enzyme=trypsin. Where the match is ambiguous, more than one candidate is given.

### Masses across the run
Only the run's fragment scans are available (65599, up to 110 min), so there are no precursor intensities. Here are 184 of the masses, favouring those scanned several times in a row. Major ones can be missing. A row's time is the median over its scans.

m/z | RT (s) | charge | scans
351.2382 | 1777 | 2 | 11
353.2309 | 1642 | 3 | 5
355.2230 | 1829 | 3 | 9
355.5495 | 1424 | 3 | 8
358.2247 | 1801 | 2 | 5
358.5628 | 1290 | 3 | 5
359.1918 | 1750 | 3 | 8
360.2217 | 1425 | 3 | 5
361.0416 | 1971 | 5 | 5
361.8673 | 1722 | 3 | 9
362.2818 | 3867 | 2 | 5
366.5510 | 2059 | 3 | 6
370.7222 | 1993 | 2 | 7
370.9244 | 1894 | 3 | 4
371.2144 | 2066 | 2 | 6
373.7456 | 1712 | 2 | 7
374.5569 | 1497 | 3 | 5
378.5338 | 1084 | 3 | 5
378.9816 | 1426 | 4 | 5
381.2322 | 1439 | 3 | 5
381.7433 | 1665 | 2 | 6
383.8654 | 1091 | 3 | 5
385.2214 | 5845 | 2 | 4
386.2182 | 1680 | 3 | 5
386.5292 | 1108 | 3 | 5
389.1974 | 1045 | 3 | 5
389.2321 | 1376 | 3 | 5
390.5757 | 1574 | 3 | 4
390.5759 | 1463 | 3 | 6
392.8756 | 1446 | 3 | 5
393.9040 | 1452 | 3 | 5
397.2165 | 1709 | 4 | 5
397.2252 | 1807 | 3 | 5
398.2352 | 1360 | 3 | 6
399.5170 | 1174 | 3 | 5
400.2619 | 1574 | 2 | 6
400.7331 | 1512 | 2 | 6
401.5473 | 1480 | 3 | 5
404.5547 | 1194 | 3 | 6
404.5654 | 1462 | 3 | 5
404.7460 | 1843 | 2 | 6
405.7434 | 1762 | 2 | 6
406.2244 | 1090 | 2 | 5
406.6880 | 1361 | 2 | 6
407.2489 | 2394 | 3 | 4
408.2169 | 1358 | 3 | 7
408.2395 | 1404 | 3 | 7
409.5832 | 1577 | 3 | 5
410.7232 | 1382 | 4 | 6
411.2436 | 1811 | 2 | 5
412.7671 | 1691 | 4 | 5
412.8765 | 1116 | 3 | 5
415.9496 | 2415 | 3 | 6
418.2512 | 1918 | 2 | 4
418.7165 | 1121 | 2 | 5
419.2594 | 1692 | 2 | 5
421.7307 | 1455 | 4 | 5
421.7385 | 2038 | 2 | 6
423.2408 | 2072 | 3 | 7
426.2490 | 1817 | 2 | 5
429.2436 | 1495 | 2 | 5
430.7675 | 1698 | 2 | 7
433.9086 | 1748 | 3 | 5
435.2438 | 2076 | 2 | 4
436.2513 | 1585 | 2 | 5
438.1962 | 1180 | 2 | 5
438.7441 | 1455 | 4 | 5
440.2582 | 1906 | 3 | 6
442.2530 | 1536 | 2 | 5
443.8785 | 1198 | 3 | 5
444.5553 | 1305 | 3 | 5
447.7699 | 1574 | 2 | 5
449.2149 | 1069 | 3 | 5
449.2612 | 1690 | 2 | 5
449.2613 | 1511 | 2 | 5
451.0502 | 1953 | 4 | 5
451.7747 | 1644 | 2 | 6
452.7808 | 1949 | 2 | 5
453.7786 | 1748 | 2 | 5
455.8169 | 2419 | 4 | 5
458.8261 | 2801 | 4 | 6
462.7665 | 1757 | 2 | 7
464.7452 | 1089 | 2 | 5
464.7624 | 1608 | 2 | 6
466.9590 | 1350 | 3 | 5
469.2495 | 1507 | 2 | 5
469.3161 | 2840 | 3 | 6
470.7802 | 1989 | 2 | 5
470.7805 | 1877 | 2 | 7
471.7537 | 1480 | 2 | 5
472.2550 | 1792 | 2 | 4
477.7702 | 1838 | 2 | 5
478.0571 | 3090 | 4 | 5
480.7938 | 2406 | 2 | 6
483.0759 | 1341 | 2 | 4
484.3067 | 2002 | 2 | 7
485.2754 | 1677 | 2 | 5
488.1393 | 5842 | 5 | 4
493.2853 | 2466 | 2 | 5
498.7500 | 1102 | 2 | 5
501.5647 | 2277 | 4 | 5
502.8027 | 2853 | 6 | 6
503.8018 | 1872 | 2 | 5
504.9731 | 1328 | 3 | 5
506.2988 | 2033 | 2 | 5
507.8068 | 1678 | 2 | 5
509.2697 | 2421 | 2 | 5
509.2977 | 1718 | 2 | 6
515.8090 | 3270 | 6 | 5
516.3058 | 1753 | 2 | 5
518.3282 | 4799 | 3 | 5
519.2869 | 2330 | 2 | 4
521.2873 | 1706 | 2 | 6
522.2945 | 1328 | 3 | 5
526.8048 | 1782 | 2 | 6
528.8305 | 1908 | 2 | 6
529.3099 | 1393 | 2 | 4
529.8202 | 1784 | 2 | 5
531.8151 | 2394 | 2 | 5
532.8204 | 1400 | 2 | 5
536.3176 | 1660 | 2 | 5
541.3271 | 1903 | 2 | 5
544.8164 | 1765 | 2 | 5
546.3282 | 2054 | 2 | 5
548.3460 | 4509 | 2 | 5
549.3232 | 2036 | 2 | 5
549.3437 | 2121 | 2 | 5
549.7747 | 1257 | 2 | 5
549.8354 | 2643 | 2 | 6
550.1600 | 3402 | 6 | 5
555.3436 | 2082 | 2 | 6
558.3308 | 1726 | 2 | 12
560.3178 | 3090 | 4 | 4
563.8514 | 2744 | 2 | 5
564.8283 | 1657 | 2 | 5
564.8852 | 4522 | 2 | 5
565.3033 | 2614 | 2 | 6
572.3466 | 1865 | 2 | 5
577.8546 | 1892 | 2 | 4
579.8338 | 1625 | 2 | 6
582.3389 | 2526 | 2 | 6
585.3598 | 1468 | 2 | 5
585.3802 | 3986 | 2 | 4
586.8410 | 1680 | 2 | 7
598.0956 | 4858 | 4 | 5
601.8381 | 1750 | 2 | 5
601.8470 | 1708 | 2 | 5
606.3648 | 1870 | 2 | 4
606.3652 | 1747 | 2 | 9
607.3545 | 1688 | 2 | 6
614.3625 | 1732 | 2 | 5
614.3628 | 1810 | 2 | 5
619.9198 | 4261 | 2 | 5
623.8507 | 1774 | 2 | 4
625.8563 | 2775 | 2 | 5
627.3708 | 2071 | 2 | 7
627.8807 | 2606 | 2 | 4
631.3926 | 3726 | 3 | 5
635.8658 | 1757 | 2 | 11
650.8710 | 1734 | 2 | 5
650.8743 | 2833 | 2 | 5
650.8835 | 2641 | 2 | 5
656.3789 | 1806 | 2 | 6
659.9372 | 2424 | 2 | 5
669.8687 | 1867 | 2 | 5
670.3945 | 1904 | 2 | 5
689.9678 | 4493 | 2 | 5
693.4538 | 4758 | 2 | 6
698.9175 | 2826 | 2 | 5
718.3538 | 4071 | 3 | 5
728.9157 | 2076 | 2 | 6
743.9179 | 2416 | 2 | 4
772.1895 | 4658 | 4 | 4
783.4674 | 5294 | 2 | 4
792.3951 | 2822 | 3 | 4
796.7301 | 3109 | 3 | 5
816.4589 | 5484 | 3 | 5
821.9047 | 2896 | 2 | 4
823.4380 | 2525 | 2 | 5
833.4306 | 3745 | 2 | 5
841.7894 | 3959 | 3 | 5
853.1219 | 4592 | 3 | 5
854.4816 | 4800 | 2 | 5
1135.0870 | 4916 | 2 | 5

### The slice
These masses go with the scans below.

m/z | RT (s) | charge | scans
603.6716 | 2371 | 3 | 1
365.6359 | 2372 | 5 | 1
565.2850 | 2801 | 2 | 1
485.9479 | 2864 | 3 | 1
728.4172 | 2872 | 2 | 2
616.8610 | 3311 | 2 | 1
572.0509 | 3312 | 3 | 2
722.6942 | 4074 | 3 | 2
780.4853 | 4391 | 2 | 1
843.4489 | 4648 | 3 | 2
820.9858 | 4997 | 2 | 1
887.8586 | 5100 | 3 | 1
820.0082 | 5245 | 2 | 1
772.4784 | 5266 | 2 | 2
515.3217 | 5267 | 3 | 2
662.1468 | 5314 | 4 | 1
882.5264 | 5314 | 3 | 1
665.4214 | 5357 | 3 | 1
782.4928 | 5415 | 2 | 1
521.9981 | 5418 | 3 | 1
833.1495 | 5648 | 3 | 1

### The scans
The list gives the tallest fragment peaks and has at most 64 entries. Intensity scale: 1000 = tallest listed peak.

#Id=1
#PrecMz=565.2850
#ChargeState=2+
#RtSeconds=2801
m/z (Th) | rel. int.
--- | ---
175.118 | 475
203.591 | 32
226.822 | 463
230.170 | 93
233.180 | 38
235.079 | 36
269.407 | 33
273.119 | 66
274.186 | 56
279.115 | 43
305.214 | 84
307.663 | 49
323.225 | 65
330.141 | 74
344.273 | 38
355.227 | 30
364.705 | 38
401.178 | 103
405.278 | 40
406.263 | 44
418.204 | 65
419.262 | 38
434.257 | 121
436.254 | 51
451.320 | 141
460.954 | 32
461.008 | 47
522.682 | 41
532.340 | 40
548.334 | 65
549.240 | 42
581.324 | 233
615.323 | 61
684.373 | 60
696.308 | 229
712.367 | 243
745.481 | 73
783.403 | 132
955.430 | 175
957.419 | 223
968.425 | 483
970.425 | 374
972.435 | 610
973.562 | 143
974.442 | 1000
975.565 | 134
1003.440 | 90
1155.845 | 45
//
Peaks accounted for:
m/z 175.118: y1 +R
m/z 418.204: y4 +AGD
m/z 549.240: y5 +M
m/z 696.308: y6 +F
m/z 434.257: b1 +[+304.2071]-E
m/z 581.324: b2 +F
m/z 712.367: b3 +M
m/z 783.403: b4 +A
m/z 273.119: y2-17
m/z 330.141: y3-17
m/z 401.178: y4-17
m/z 406.263: a1
m/z 684.373: a3
m/z 305.214: whole tag
Proposed sequence: [+304.2071]-EFMAGDR (very high)

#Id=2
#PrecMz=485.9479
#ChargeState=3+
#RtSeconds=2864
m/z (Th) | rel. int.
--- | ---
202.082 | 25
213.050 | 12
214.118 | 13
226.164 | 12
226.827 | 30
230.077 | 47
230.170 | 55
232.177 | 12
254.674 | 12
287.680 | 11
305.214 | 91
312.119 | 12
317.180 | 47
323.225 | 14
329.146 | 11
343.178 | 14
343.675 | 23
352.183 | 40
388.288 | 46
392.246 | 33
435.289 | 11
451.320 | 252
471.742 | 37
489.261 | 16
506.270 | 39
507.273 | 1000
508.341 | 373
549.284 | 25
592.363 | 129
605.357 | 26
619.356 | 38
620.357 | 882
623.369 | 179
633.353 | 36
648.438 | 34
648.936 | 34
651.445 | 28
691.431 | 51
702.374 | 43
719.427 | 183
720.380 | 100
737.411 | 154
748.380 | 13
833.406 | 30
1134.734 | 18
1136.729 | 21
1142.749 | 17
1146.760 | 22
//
Peaks accounted for:
m/z 451.320: y1 +K[+304.2071]
m/z 226.164: y1^2
m/z 508.341: y2 +G
m/z 254.674: y2^2
m/z 623.369: y3 +D
m/z 737.411: y4 +N
m/z 392.246: b1 +[+304.2071]-S
m/z 507.273: b2 +D
m/z 620.357: b3 +L
m/z 719.427: b4 +V
m/z 605.357: y3-18
m/z 720.380: y4-17
m/z 489.261: b2-18
m/z 592.363: a3
m/z 691.431: a4
m/z 202.082: int ND-28
m/z 214.118: int VN
m/z 230.077: int ND
m/z 329.146: int VND
m/z 305.214: whole tag
Proposed sequence: [+304.2071]-SDLVNDGK[+304.2071] (very high)

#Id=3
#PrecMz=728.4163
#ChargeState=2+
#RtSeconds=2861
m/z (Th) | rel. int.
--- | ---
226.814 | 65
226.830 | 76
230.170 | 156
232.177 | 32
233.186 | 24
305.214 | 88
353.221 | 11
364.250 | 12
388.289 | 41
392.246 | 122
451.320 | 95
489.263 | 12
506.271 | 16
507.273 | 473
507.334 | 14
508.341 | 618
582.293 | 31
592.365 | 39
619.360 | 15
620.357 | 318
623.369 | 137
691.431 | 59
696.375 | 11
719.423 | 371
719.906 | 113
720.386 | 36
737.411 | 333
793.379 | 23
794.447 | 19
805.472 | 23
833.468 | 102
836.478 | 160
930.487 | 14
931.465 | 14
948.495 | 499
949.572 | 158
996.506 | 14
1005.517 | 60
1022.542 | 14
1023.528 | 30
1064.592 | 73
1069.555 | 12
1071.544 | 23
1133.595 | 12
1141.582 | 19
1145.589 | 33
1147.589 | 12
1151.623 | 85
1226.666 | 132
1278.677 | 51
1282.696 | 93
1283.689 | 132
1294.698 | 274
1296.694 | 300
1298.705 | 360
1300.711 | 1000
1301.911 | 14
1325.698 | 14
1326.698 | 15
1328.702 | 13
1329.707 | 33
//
The same neutral mass as scan 2, in a different charge state and at about the same time. The peaks in common include scan 2's b1, b2, b3, b4, y1, y2, y3 and y4.
Peaks accounted for:
m/z 451.320: y1 +K[+304.2071]
m/z 508.341: y2 +G
m/z 623.369: y3 +D
m/z 737.411: y4 +N
m/z 836.478: y5 +V
m/z 949.572: y6 +L
m/z 1064.592: y7 +D
m/z 392.246: b1 +[+304.2071]-S
m/z 507.273: b2 +D
m/z 620.357: b3 +L
m/z 719.423: b4 +V
m/z 833.468: b5 +N
m/z 948.495: b6 +D
m/z 1005.517: b7 +G
m/z 720.386: y4-17
m/z 489.263: b2-18
m/z 930.487: b6-18
m/z 931.465: b6-17
m/z 364.250: a1
m/z 592.365: a3
m/z 691.431: a4
m/z 805.472: a5
m/z 719.906: precursor-17^2
m/z 305.214: whole tag
Proposed sequence: [+304.2071]-SDLVNDGK[+304.2071] (very high)

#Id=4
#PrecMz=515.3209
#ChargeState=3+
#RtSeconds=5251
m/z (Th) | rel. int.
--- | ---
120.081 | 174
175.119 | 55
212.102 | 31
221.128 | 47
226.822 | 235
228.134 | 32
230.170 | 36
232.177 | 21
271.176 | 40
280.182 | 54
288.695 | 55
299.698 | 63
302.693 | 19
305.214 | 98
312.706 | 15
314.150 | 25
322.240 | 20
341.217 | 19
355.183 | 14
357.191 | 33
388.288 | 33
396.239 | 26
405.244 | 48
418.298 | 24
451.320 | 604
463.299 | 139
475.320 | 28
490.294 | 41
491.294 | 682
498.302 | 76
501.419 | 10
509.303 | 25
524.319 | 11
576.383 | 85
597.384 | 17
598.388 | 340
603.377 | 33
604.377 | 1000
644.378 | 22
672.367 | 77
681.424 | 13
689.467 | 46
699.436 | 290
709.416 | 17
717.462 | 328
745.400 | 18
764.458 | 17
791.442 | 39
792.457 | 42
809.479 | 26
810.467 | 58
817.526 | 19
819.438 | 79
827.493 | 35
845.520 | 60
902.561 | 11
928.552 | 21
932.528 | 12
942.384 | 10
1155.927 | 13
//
Peaks accounted for:
m/z 451.320: y1 +K[+304.2071]
m/z 598.388: y2 +F
m/z 299.698: y2^2
m/z 699.436: y3 +T
m/z 827.493: y4 +Q
m/z 491.294: b1 +[+304.2071]-W
m/z 604.377: b2 +L
m/z 717.462: b3 +L
m/z 845.520: b4 +Q
m/z 681.424: y3-18
m/z 341.217: y3-18^2
m/z 809.479: y4-18
m/z 810.467: y4-17
m/z 405.244: y4-18^2
m/z 928.552: b5-18
m/z 463.299: a1
m/z 576.383: a2
m/z 689.467: a3
m/z 817.526: a4
m/z 120.081: immonium F
m/z 305.214: whole tag
Proposed sequence: [+304.2071]-WLLQTFK[+304.2071] (very high)

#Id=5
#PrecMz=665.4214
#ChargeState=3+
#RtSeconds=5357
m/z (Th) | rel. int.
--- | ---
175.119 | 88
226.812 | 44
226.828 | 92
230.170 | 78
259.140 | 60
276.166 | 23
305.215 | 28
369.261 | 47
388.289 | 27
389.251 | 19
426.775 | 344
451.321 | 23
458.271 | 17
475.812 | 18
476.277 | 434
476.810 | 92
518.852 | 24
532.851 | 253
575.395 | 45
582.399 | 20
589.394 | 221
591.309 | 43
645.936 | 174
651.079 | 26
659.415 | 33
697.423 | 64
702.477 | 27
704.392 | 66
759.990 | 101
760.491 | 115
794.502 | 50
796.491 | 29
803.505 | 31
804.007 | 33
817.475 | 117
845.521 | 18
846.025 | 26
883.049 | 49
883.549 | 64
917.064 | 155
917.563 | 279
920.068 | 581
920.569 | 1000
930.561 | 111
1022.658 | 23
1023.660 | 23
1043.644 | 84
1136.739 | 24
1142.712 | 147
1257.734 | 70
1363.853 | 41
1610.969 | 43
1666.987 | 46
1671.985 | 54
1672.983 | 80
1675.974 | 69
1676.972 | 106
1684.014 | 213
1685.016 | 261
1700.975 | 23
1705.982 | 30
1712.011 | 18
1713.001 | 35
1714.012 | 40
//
Peaks accounted for:
m/z 175.119: y1 +R
m/z 276.166: y2 +T
m/z 389.251: y3 +I
m/z 476.277: y4 +S
m/z 591.309: y5 +D
m/z 704.392: y6 +L
m/z 817.475: y7 +L
m/z 930.561: y8 +I
m/z 1043.644: y9 +I
m/z 1142.712: y10 +V
m/z 1257.734: y11 +D
m/z 369.261: b1^2 +[+304.2071]-K[+304.2071]
m/z 426.775: b2^2 +D
m/z 532.851: b4^2 +VI
m/z 589.394: b5^2 +I
m/z 645.936: b6^2 +L
m/z 702.477: b7^2 +L
m/z 759.990: b8^2 +D
m/z 803.505: b9^2 +S
m/z 259.140: y2-17
m/z 458.271: y4-18
m/z 794.502: b9-18^2
m/z 659.415: precursor-18^3
m/z 305.215: whole tag
m/z 760.491: b8^2+i
m/z 804.007: b9^2+i
Proposed sequence: [+304.2071]-K[+304.2071]DVIILLDSITR (very high)

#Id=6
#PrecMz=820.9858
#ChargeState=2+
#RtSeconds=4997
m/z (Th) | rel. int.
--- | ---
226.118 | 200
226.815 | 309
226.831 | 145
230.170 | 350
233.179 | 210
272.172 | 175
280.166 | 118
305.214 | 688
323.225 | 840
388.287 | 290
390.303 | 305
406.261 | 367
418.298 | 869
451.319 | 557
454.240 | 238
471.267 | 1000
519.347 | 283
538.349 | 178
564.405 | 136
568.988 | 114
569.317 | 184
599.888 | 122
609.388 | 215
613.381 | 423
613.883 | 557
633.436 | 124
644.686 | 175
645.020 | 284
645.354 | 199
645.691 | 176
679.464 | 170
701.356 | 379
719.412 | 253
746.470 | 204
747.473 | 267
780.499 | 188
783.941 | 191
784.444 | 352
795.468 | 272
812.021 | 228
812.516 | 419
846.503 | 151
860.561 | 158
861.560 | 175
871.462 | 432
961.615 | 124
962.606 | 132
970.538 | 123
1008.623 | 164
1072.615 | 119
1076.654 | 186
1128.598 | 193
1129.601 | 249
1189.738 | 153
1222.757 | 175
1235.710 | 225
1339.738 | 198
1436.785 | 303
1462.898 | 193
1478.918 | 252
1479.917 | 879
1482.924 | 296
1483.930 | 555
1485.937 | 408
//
Peaks accounted for:
m/z 451.319: y1 +K[+304.2071]
m/z 538.349: y2 +S
m/z 609.388: y3 +A
m/z 795.468: y4 +W
m/z 1235.710: y8
m/z 406.261: b1 +[+304.2071]-T
m/z 846.503: b5
m/z 305.214: whole tag
Proposed sequence: [+304.2071]-TPLMVWASK[+304.2071] (high)

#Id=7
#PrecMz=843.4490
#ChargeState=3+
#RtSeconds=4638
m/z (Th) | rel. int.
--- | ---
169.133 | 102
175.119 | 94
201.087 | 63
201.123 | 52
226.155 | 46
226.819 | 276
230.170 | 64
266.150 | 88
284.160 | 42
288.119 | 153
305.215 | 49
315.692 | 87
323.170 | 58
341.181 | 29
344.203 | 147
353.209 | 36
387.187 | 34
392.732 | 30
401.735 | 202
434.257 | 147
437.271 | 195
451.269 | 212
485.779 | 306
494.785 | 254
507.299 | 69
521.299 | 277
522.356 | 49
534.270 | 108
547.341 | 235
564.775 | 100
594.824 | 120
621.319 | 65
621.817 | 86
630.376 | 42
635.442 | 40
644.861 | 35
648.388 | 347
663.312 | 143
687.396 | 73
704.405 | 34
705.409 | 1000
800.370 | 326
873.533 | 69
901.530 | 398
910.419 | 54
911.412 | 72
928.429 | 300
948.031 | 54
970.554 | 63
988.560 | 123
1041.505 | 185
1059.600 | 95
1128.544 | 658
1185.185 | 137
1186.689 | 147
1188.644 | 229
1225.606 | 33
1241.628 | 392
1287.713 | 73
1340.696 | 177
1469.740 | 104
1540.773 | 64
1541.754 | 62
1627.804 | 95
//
Peaks accounted for:
m/z 175.119: y1 +R
m/z 534.270: y4 +EMV
m/z 663.312: y5 +E
m/z 800.370: y6 +H
m/z 928.429: y7 +Q
m/z 1041.505: y8 +L
m/z 1128.544: y9 +S
m/z 564.775: y9^2
m/z 1241.628: y10 +I
m/z 621.319: y10^2
m/z 1340.696: y11 +V
m/z 1469.740: y12 +E
m/z 1540.773: y13 +A
m/z 1627.804: y14 +S
m/z 434.257: b1 +[+304.2071]-E
m/z 547.341: b2 +I
m/z 648.388: b3 +T
m/z 705.409: b4 +G
m/z 901.530: b6 +PV
m/z 988.560: b7 +S
m/z 1059.600: b8 +A
m/z 1188.644: b9 +E
m/z 1287.713: b10 +V
m/z 910.419: y7-18
m/z 630.376: b3-18
m/z 687.396: b4-18
m/z 970.554: b7-18
m/z 873.533: a6
m/z 201.087: int AE
m/z 201.123: int IS
m/z 266.150: int PVS-18
m/z 284.160: int PVS
m/z 288.119: int SAE
m/z 341.181: int GPVS
m/z 387.187: int VSAE
m/z 305.215: whole tag
m/z 621.817: y10^2+i
Proposed sequence: [+304.2071]-EITGPVSAEVISLQHEEMVR (very high)

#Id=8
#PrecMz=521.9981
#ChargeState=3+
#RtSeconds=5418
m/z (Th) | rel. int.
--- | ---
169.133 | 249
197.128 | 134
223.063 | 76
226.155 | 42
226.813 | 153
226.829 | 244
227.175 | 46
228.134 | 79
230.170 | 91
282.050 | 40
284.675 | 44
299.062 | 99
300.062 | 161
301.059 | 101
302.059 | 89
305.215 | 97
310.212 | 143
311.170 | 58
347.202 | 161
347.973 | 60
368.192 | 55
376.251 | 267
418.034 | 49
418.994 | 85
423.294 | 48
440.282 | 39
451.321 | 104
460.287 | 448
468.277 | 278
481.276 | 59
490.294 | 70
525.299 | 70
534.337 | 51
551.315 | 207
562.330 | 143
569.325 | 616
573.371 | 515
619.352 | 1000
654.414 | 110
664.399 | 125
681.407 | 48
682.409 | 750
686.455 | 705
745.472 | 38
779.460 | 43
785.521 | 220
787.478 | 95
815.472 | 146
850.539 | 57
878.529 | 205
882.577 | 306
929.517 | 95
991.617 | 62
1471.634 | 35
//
Peaks accounted for:
m/z 347.202: y3 +TAR
m/z 460.287: y4 +L
m/z 573.371: y5 +I
m/z 686.455: y6 +L
m/z 785.521: y7 +V
m/z 882.577: y8 +P
m/z 468.277: b1 +[+304.2071]-Y
m/z 569.325: b2 +T
m/z 682.409: b3 +L
m/z 779.460: b4 +P
m/z 878.529: b5 +V
m/z 991.617: b6 +L
m/z 551.315: b2-18
m/z 664.399: b3-18
m/z 440.282: a1
m/z 654.414: a3
m/z 850.539: a5
m/z 169.133: int PV-28
m/z 197.128: int PV
m/z 227.175: int LI
m/z 310.212: int LPV
m/z 423.294: int LPVL
m/z 305.215: whole tag
Proposed sequence: [+304.2071]-YTLPVLILTAR (very high)

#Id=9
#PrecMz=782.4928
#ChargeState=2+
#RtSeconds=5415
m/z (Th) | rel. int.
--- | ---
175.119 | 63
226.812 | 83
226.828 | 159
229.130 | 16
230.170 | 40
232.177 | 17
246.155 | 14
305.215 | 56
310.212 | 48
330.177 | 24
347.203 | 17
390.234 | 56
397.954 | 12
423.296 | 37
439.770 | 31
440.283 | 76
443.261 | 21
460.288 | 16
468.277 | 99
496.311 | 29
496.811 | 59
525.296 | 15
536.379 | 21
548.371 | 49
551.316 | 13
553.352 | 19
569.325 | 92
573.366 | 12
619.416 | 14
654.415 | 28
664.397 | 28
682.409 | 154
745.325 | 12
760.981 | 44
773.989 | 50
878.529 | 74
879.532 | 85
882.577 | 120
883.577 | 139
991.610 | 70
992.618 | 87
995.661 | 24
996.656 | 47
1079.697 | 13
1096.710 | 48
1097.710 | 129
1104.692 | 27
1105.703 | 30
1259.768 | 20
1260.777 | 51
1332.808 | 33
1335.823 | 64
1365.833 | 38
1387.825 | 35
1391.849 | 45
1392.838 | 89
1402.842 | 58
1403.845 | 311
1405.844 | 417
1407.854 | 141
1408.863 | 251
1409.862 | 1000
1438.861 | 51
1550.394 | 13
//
The same neutral mass as scan 8, at another charge and at about the same time. Recurring here: that scan's b2, b3, b5, b6, y3, y4, y5 and y8.
Peaks accounted for:
m/z 175.119: y1 +R
m/z 246.155: y2 +A
m/z 347.203: y3 +T
m/z 460.288: y4 +L
m/z 573.366: y5 +I
m/z 882.577: y8 +PVL
m/z 995.661: y9 +L
m/z 1096.710: y10 +T
m/z 468.277: b1 +[+304.2071]-Y
m/z 569.325: b2 +T
m/z 682.409: b3 +L
m/z 878.529: b5 +PV
m/z 991.610: b6 +L
m/z 1104.692: b7 +I
m/z 229.130: y2-17
m/z 330.177: y3-17
m/z 443.261: y4-17
m/z 551.316: b2-18
m/z 664.397: b3-18
m/z 440.283: a1
m/z 654.415: a3
m/z 310.212: int LPV
m/z 423.296: int LPVL
m/z 536.379: int PVLIL
m/z 305.215: whole tag
m/z 992.618: b6+i
m/z 1105.703: b7+i
Proposed sequence: [+304.2071]-YTLPVLILTAR (very high)

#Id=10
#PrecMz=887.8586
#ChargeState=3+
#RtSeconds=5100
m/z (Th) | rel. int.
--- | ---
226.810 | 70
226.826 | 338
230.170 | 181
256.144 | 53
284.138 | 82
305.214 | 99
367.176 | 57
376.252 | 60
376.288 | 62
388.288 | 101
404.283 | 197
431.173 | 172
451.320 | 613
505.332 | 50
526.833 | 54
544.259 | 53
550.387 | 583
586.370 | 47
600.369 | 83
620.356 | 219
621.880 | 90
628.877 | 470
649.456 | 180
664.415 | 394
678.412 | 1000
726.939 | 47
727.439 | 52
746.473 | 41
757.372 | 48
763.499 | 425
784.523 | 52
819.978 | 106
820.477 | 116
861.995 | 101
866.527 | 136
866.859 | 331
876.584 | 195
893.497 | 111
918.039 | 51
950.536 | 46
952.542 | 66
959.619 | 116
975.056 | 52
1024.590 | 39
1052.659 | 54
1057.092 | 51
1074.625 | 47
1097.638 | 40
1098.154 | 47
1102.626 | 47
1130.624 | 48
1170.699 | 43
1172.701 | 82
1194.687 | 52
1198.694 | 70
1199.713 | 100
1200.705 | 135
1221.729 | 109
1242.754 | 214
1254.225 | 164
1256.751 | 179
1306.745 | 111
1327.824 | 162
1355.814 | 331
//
Peaks accounted for:
m/z 451.320: y1 +K[+304.2071]
m/z 550.387: y2 +V
m/z 649.456: y3 +V
m/z 763.499: y4 +N
m/z 876.584: y5 +I
m/z 1306.745: y8 +PWM[+15.9949]
m/z 404.283: b1 +[+304.2071]-V
m/z 505.332: b2 +T
m/z 620.356: b3 +D
m/z 1052.659: b4 +K[+304.2071]
m/z 526.833: b4^2
m/z 600.369: b5^2 +F
m/z 1256.751: b6 +G
m/z 628.877: b6^2
m/z 1355.814: b7 +V
m/z 678.412: b7^2
m/z 726.939: b8^2 +P
m/z 819.978: b9^2 +W
m/z 893.497: b10^2 +M[+15.9949]
m/z 746.473: y4-17
m/z 959.619: y6-64
m/z 1242.754: y8-64
m/z 376.288: a1
m/z 1327.824: a7
m/z 866.527: precursor-64^3
m/z 256.144: int PW-28
m/z 284.138: int PW
m/z 431.173: int PWM[+15.9949]
m/z 544.259: int PWM[+15.9949]I
m/z 757.372: int PWM[+15.9949]INV
m/z 305.214: whole tag
m/z 727.439: b8^2+i
m/z 820.477: b9^2+i
m/z 866.859: precursor-64^3+i
Proposed sequence: [+304.2071]-VTDK[+304.2071]FGVPWM[+15.9949]INVVK[+304.2071] (very high)

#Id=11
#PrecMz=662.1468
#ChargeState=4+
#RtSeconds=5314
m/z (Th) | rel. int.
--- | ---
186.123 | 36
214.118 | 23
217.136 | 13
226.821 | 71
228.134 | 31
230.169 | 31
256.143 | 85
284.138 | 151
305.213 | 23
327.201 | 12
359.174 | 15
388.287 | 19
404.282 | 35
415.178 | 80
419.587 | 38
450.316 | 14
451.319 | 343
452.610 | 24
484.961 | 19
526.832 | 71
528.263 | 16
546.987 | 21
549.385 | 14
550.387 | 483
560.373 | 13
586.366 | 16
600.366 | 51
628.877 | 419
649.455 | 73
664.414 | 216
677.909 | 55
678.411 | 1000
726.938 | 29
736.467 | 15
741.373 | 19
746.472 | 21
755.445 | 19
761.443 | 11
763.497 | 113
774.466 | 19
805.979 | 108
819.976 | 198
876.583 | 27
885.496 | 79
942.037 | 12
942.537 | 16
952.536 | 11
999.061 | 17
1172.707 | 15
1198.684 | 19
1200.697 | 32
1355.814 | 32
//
Against scan 10, this peptide measures about 16.00 Da lighter. Recurring here: that scan's b7^2, b8^2, b9^2, y1, y2, y3, y4 and y5. Shifted by that mass, divided by the ion's charge: that scan's b10^2 to 885.496.
Peaks accounted for:
m/z 451.319: y1 +K[+304.2071]
m/z 550.387: y2 +V
m/z 649.455: y3 +V
m/z 763.497: y4 +N
m/z 876.583: y5 +I
m/z 404.282: b1 +[+304.2071]-V
m/z 526.832: b4^2 +TDK[+304.2071]
m/z 600.366: b5^2 +F
m/z 628.877: b6^2 +G
m/z 1355.814: b7 +V
m/z 678.411: b7^2
m/z 726.938: b8^2 +P
m/z 819.976: b9^2 +W
m/z 885.496: b10^2 +M
m/z 942.037: b11^2 +I
m/z 999.061: b12^2 +N
m/z 746.472: y4-17
m/z 186.123: int NV-28
m/z 214.118: int NV
m/z 228.134: int IN
m/z 256.143: int PW-28
m/z 284.138: int PW
m/z 327.201: int INV
m/z 359.174: int MIN
m/z 415.178: int PWM
m/z 528.263: int PWMI
m/z 736.467: int K[+304.2071]FGV
m/z 741.373: int PWMINV
m/z 305.213: whole tag
m/z 942.537: b11^2+i
Proposed sequence: [+304.2071]-VTDK[+304.2071]FGVPWMINVVK[+304.2071] (very high)

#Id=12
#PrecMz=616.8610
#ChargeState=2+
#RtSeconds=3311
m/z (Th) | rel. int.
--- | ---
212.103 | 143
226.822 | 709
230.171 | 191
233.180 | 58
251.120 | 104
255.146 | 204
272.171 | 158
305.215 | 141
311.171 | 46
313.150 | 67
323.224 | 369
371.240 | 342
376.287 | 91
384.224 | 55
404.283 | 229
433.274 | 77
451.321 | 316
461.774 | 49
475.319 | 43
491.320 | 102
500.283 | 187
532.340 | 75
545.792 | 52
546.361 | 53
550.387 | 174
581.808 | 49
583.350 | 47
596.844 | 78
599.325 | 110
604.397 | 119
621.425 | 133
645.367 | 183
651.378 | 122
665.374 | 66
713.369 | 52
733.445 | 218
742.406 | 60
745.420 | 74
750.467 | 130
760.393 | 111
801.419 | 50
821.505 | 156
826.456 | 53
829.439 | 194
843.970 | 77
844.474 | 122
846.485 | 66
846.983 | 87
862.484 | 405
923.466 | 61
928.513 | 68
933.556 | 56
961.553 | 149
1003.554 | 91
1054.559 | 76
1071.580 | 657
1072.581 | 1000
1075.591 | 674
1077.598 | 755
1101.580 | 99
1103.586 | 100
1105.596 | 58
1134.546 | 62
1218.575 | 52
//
Peaks accounted for:
m/z 272.171: y2 +PR
m/z 371.240: y3 +V
m/z 500.283: y4 +E
m/z 742.406: y6 +IE
m/z 829.439: y7 +S
m/z 404.283: b1 +[+304.2071]-V
m/z 491.320: b2 +S
m/z 604.397: b3 +I
m/z 733.445: b4 +E
m/z 862.484: b5 +E
m/z 961.553: b6 +V
m/z 255.146: y2-17
m/z 844.474: b5-18
m/z 376.287: a1
m/z 933.556: a6
m/z 305.215: whole tag
Proposed sequence: [+304.2071]-VSIEEVPR (very high)

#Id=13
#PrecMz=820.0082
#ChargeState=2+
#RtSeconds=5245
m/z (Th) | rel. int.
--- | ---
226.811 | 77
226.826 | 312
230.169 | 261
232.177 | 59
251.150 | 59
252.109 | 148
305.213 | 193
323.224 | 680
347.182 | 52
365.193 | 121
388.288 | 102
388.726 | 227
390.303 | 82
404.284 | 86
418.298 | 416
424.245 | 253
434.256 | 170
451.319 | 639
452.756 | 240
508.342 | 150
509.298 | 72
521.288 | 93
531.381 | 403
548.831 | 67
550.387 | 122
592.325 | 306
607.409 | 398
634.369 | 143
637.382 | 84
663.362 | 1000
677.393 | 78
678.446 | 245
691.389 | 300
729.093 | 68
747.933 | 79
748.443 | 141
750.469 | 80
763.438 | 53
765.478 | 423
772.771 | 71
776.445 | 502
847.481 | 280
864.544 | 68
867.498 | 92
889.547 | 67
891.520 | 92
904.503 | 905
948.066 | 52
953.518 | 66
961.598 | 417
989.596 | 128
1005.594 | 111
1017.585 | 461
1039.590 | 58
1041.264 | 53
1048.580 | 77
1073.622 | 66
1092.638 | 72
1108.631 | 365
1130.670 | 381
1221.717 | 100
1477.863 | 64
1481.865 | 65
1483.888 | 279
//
Peaks accounted for:
m/z 451.319: y1 +K[+304.2071]
m/z 508.342: y2 +G
m/z 637.382: y3 +E
m/z 750.469: y4 +L
m/z 1108.631: y7 +PNF
m/z 1221.717: y8 +L
m/z 418.298: b1 +[+304.2071]-L
m/z 531.381: b2 +L
m/z 889.547: b5 +PNF
m/z 390.303: a1
m/z 305.213: whole tag
Proposed sequence: [+304.2071]-LLPNFLEGK[+304.2071] (moderate)

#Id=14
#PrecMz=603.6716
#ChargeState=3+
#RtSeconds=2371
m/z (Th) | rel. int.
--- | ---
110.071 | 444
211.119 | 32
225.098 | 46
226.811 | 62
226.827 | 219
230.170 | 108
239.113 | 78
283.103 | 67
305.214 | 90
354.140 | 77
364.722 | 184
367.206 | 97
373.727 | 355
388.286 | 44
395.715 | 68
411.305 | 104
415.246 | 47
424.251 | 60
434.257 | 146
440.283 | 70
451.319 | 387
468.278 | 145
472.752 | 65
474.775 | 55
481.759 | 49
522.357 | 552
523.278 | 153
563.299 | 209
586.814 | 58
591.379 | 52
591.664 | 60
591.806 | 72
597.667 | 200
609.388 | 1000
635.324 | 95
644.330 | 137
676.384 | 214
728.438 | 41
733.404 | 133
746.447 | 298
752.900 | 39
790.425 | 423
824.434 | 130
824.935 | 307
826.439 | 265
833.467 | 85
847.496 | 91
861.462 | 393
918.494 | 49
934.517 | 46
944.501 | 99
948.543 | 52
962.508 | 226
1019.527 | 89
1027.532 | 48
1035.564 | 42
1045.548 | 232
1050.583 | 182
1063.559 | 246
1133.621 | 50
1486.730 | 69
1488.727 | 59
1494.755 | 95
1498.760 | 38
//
Peaks accounted for:
m/z 451.319: y1 +K[+304.2071]
m/z 522.357: y2 +A
m/z 609.388: y3 +S
m/z 746.447: y4 +H
m/z 373.727: y4^2
m/z 847.496: y5 +T
m/z 424.251: y5^2
m/z 948.543: y6 +T
m/z 474.775: y6^2
m/z 1133.621: y9 +GGA
m/z 434.257: b1 +[+304.2071]-E
m/z 563.299: b2 +E
m/z 676.384: b3 +L
m/z 733.404: b4 +G
m/z 790.425: b5 +G
m/z 861.462: b6 +A
m/z 962.508: b7 +T
m/z 1063.559: b8 +T
m/z 644.330: b10^2 +HS
m/z 591.379: y3-18
m/z 728.438: y4-18
m/z 364.722: y4-18^2
m/z 415.246: y5-18^2
m/z 944.501: b7-18
m/z 1045.548: b8-18
m/z 591.806: b9-18^2
m/z 635.324: b10-18^2
m/z 833.467: a6
m/z 934.517: a7
m/z 1035.564: a8
m/z 597.667: precursor-18^3
m/z 211.119: int TH-28
m/z 225.098: int HS
m/z 239.113: int TH
m/z 110.071: immonium H
m/z 305.214: whole tag
Proposed sequence: [+304.2071]-EELGGATTHSAK[+304.2071] (very high)

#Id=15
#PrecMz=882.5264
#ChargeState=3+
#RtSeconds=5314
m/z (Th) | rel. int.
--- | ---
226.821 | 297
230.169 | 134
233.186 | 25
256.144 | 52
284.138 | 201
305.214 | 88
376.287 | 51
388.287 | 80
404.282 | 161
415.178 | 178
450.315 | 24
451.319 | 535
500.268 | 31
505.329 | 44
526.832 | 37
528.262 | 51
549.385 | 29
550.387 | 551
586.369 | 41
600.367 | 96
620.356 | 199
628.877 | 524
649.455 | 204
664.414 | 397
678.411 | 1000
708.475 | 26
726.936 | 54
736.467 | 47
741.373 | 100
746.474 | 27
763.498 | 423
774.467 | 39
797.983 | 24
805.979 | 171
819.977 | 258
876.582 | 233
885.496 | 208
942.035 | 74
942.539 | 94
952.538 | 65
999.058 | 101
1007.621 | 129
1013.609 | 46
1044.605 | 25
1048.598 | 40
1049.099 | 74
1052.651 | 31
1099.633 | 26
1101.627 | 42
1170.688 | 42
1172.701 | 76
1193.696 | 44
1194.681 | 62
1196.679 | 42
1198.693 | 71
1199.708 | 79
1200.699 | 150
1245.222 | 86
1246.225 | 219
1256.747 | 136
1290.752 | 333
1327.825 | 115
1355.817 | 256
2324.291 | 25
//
The same neutral mass as scan 11, at another charge and at about the same time. The peaks in common include scan 11's b10^2, b11^2, b12^2, y1, y2, y3, y4 and y5.
Peaks accounted for:
m/z 451.319: y1 +K[+304.2071]
m/z 550.387: y2 +V
m/z 649.455: y3 +V
m/z 763.498: y4 +N
m/z 876.582: y5 +I
m/z 1007.621: y6 +M
m/z 1193.696: y7 +W
m/z 1290.752: y8 +P
m/z 1013.609: y12^2
m/z 404.282: b1 +[+304.2071]-V
m/z 505.329: b2 +T
m/z 620.356: b3 +D
m/z 1052.651: b4 +K[+304.2071]
m/z 526.832: b4^2
m/z 600.367: b5^2 +F
m/z 1256.747: b6 +G
m/z 628.877: b6^2
m/z 1355.817: b7 +V
m/z 678.411: b7^2
m/z 726.936: b8^2 +P
m/z 819.977: b9^2 +W
m/z 885.496: b10^2 +M
m/z 942.035: b11^2 +I
m/z 999.058: b12^2 +N
m/z 1048.598: b13^2 +V
m/z 746.474: y4-17
m/z 376.287: a1
m/z 1327.825: a7
m/z 256.144: int PW-28
m/z 284.138: int PW
m/z 415.178: int PWM
m/z 528.262: int PWMI
m/z 736.467: int K[+304.2071]FGV
m/z 741.373: int PWMINV
m/z 305.214: whole tag
m/z 942.539: b11^2+i
m/z 1049.099: b13^2+i
Proposed sequence: [+304.2071]-VTDK[+304.2071]FGVPWMINVVK[+304.2071] (very high)

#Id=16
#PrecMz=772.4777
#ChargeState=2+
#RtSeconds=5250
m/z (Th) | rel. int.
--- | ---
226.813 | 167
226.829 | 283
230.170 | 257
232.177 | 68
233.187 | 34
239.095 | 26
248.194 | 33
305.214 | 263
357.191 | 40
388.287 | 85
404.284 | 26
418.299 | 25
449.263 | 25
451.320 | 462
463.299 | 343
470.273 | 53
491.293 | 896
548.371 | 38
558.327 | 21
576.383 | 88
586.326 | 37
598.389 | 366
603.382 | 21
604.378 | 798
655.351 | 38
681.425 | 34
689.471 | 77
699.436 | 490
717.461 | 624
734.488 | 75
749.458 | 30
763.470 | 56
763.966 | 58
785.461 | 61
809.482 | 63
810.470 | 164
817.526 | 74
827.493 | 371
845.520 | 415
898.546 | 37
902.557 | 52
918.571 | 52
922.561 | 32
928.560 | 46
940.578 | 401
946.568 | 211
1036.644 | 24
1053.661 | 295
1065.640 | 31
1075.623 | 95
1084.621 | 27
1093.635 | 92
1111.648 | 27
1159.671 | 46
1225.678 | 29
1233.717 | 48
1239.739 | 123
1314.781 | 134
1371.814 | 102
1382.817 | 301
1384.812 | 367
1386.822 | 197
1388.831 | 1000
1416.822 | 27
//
Same neutral mass as scan 4, at another charge and at about the same time. Recurring here: that scan's b1, b2, b3, b4, y1, y2, y3 and y4.
Peaks accounted for:
m/z 451.320: y1 +K[+304.2071]
m/z 598.389: y2 +F
m/z 699.436: y3 +T
m/z 827.493: y4 +Q
m/z 940.578: y5 +L
m/z 1053.661: y6 +L
m/z 491.293: b1 +[+304.2071]-W
m/z 604.378: b2 +L
m/z 717.461: b3 +L
m/z 845.520: b4 +Q
m/z 946.568: b5 +T
m/z 1093.635: b6 +F
m/z 681.425: y3-18
m/z 809.482: y4-18
m/z 810.470: y4-17
m/z 922.561: y5-18
m/z 1036.644: y6-17
m/z 928.560: b5-18
m/z 1075.623: b6-18
m/z 463.299: a1
m/z 576.383: a2
m/z 689.471: a3
m/z 817.526: a4
m/z 918.571: a5
m/z 1065.640: a6
m/z 763.470: precursor-18^2
m/z 763.966: precursor-17^2
m/z 305.214: whole tag
Proposed sequence: [+304.2071]-WLLQTFK[+304.2071] (very high)

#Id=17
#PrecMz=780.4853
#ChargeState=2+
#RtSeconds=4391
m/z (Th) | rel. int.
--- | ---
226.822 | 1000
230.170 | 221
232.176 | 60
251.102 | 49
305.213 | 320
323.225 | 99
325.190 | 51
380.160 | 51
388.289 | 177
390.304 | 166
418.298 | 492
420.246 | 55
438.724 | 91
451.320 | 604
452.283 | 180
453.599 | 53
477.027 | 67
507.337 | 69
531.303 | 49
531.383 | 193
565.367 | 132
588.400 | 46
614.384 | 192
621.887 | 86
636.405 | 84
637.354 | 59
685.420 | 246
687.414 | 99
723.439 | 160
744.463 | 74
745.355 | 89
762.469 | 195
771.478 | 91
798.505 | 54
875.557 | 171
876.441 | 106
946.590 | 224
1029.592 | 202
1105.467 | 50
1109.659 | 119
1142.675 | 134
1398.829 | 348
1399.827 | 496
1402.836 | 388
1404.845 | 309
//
Peaks accounted for:
m/z 451.320: y1 +K[+304.2071]
m/z 614.384: y2 +Y
m/z 685.420: y3 +A
m/z 798.505: y4 +I
m/z 1029.592: y7 +GSS
m/z 1142.675: y8 +L
m/z 418.298: b1 +[+304.2071]-L
m/z 531.383: b2 +L
m/z 588.400: b3 +G
m/z 762.469: b5 +SS
m/z 875.557: b6 +I
m/z 946.590: b7 +A
m/z 1109.659: b8 +Y
m/z 744.463: b5-18
m/z 390.304: a1
m/z 771.478: precursor-18^2
m/z 305.213: whole tag
Proposed sequence: [+304.2071]-LLGSSIAYK[+304.2071] (very high)

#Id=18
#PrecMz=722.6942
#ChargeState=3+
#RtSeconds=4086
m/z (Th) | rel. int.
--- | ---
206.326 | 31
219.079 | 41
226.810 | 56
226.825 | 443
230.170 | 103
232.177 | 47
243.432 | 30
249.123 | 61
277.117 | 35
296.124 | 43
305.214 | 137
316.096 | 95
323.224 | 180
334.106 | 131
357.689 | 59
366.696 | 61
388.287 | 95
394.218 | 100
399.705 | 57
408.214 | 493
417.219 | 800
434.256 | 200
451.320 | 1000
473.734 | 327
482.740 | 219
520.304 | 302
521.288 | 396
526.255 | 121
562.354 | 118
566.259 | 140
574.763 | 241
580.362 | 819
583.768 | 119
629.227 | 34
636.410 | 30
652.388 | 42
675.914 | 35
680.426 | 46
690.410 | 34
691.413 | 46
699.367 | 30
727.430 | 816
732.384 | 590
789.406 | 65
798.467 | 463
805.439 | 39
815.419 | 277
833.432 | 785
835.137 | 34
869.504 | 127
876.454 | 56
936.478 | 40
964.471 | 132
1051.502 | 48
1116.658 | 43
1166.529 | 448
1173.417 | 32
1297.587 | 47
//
Peaks accounted for:
m/z 451.320: y1 +K[+304.2071]
m/z 580.362: y2 +E
m/z 727.430: y3 +F
m/z 798.467: y4 +A
m/z 869.504: y5 +A
m/z 434.256: b1 +[+304.2071]-Q[+0.9840]
m/z 521.288: b2 +S
m/z 732.384: b4 +PN
m/z 833.432: b5 +T
m/z 964.471: b6 +M
m/z 1051.502: b7 +S
m/z 1166.529: b8 +D
m/z 562.354: y2-18
m/z 815.419: b5-18
m/z 805.439: a5
m/z 936.478: a6
m/z 219.079: int MS
m/z 249.123: int FE-28
m/z 277.117: int FE
m/z 316.096: int MSD-18
m/z 334.106: int MSD
m/z 305.214: whole tag
Proposed sequence: [+304.2071]-Q[+0.9840]SPNTMSDMAAFEK[+304.2071] (high); else [+304.2071]-QSPN[+0.9840]TMSDMAAFEK[+304.2071] (very low)
The peaks do not settle the modification site.

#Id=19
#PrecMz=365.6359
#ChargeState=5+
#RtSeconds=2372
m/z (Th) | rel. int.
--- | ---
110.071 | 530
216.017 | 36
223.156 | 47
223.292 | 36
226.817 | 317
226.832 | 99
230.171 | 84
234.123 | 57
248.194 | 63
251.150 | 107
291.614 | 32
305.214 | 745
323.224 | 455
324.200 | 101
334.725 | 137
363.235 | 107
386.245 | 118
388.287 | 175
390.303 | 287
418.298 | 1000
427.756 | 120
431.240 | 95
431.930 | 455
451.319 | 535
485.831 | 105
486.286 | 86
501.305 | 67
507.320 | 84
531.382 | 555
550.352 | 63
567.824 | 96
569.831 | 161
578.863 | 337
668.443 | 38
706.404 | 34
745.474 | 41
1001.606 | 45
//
Peaks accounted for:
m/z 451.319: y1 +K[+304.2071]
m/z 485.831: y3^2 +SK[+304.2071]
m/z 550.352: y4^2 +E
m/z 578.863: y5^2 +G
m/z 386.245: y5^3
m/z 431.930: y6^3 +H
m/z 418.298: b1 +[+304.2071]-L
m/z 531.382: b2 +L
m/z 668.443: b3 +H
m/z 334.725: b3^2
m/z 363.235: b4^2 +G
m/z 427.756: b5^2 +E
m/z 390.303: a1
m/z 223.156: int LH-28
m/z 251.150: int LH
m/z 706.404: int GESK[+304.2071]
m/z 110.071: immonium H
m/z 305.214: whole tag
Proposed sequence: [+304.2071]-LLHGESK[+304.2071]K[+304.2071] (very high)

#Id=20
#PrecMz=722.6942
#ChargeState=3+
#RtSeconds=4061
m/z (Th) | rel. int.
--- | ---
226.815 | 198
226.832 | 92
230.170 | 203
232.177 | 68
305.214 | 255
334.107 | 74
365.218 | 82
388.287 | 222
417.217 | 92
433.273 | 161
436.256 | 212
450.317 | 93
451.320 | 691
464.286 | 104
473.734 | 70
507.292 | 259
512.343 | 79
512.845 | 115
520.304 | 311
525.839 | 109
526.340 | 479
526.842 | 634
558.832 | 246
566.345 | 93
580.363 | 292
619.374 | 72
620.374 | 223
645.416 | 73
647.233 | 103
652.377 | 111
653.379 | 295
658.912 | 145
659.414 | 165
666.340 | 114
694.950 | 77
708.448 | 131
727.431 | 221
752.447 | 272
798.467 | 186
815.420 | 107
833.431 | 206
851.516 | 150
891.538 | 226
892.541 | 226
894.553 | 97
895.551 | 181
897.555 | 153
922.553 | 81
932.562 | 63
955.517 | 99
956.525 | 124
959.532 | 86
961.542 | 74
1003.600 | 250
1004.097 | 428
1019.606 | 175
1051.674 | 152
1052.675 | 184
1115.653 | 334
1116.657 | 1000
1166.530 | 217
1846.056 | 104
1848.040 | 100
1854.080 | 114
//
The same precursor as scan 18 and at about the same time. A modification may sit on another residue here, which would move the fragments between the two sites. The peaks in common include scan 18's b5, b8, y1, y2, y3 and y4.
Peaks accounted for:
m/z 451.320: y1 +K[+304.2071]
m/z 580.363: y2 +E
m/z 727.431: y3 +F
m/z 798.467: y4 +A
m/z 433.273: b1 +[+304.2071]-Q
m/z 520.304: b2 +S
m/z 833.431: b5 +PN[+0.9840]T
m/z 1166.530: b8 +MSD
m/z 815.420: b5-18
m/z 305.214: whole tag
Proposed sequence: [+304.2071]-QSPN[+0.9840]TMSDMAAFEK[+304.2071] (high)

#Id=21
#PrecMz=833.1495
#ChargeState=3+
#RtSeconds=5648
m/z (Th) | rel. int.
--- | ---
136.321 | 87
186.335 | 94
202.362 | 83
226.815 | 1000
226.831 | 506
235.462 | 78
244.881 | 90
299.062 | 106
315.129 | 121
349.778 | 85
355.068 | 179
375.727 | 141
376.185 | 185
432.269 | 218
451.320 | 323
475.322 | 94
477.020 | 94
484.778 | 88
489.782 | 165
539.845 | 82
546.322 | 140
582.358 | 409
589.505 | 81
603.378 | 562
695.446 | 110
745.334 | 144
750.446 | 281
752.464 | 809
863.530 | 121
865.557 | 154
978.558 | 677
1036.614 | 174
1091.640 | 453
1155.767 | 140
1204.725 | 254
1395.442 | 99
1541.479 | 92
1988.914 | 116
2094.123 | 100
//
Peaks accounted for:
m/z 451.320: y1 +K[+304.2071]
m/z 582.358: y2 +M
m/z 695.446: y3 +L
m/z 752.464: y4 +G
m/z 865.557: y5 +I
m/z 1036.614: y7 +GN
m/z 475.322: b2 +[+304.2071]-GL
m/z 603.378: b3 +Q
m/z 750.446: b4 +F
m/z 863.530: b5 +L
m/z 978.558: b6 +D
m/z 1091.640: b7 +L
m/z 1204.725: b8 +I
m/z 315.129: int QEG
m/z 376.185: int FLD
Proposed sequence: [+304.2071]-GLQFLDLIQEGNIGLMK[+304.2071] (very high)

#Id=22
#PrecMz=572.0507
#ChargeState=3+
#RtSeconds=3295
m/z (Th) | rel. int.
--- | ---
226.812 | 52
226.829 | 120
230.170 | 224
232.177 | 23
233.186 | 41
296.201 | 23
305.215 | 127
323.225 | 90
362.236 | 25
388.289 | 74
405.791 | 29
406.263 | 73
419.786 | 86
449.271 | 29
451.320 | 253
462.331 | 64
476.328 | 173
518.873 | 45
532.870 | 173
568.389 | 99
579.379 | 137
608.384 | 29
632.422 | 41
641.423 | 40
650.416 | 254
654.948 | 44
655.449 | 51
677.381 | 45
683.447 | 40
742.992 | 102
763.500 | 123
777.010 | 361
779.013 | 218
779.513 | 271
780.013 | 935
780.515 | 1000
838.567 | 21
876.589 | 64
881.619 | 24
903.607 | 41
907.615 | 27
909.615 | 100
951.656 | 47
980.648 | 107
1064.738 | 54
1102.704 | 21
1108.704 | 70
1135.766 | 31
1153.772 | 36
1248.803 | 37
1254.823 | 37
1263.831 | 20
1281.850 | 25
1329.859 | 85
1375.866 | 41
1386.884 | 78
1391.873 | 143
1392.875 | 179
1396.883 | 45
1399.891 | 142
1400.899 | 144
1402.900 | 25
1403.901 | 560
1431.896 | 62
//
Peaks accounted for:
m/z 451.320: y1 +K[+304.2071]
m/z 579.379: y2 +Q
m/z 650.416: y3 +A
m/z 763.500: y4 +L
m/z 876.589: y5 +L
m/z 654.948: y6^2 +K[+304.2071]
m/z 406.263: b1 +[+304.2071]-T
m/z 838.567: b2 +K[+304.2071]
m/z 419.786: b2^2
m/z 951.656: b3 +L
m/z 476.328: b3^2
m/z 1064.738: b4 +L
m/z 532.870: b4^2
m/z 1135.766: b5 +A
m/z 568.389: b5^2
m/z 1263.831: b6 +Q
m/z 632.422: b6^2
m/z 305.215: whole tag
m/z 655.449: y6^2+i
Proposed sequence: [+304.2071]-TK[+304.2071]LLAQK[+304.2071] (very high)

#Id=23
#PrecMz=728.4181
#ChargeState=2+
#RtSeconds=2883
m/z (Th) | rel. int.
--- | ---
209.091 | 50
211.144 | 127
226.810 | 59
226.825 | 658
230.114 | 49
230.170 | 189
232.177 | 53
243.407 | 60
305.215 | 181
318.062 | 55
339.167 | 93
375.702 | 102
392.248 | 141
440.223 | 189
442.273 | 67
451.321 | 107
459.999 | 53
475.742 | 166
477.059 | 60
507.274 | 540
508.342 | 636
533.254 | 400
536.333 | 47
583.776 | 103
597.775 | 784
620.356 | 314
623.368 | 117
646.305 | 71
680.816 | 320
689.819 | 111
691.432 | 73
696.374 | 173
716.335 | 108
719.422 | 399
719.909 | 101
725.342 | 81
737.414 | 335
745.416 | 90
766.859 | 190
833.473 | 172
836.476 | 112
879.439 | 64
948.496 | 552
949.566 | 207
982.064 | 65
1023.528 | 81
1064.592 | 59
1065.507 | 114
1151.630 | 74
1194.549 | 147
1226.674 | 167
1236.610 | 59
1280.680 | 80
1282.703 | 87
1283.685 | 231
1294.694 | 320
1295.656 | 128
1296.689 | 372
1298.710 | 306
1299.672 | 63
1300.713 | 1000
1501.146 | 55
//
Same neutral mass as scan 2, in a different charge state and at about the same time. Recurring here: scan 2's b1, b2, b3, b4, y1, y2, y3 and y4.
Peaks accounted for:
m/z 451.321: y1 +K[+304.2071]
m/z 508.342: y2 +G
m/z 623.368: y3 +D
m/z 737.414: y4 +N
m/z 836.476: y5 +V
m/z 949.566: y6 +L
m/z 1064.592: y7 +D
m/z 392.248: b1 +[+304.2071]-S
m/z 507.274: b2 +D
m/z 620.356: b3 +L
m/z 719.422: b4 +V
m/z 833.473: b5 +N
m/z 948.496: b6 +D
m/z 691.432: a4
m/z 719.909: precursor-17^2
m/z 305.215: whole tag
Proposed sequence: [+304.2071]-SDLVNDGK[+304.2071] (very high)

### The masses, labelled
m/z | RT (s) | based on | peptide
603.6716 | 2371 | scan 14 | [+304.2071]-EELGGATTHSAK[+304.2071]
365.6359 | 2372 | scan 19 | [+304.2071]-LLHGESK[+304.2071]K[+304.2071]
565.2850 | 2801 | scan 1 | [+304.2071]-EFMAGDR
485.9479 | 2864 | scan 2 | [+304.2071]-SDLVNDGK[+304.2071]
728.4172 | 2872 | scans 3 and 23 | [+304.2071]-SDLVNDGK[+304.2071]
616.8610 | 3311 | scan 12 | [+304.2071]-VSIEEVPR
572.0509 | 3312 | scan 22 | [+304.2071]-TK[+304.2071]LLAQK[+304.2071]
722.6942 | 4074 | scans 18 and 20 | [+304.2071]-QSPN[+0.9840]TMSDMAAFEK[+304.2071]
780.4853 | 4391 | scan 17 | [+304.2071]-LLGSSIAYK[+304.2071]
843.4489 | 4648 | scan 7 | [+304.2071]-EITGPVSAEVISLQHEEMVR
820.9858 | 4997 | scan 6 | [+304.2071]-TPLMVWASK[+304.2071]
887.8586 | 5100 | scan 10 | [+304.2071]-VTDK[+304.2071]FGVPWM[+15.9949]INVVK[+304.2071]
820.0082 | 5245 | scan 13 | [+304.2071]-LLPNFLEGK[+304.2071] (uncertain)
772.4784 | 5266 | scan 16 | [+304.2071]-WLLQTFK[+304.2071]
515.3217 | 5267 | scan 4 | [+304.2071]-WLLQTFK[+304.2071]
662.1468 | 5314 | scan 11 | [+304.2071]-VTDK[+304.2071]FGVPWMINVVK[+304.2071]
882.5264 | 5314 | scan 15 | [+304.2071]-VTDK[+304.2071]FGVPWMINVVK[+304.2071]
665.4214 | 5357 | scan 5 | [+304.2071]-K[+304.2071]DVIILLDSITR
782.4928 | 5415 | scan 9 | [+304.2071]-YTLPVLILTAR
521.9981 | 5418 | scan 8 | [+304.2071]-YTLPVLILTAR
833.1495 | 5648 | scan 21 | [+304.2071]-GLQFLDLIQEGNIGLMK[+304.2071]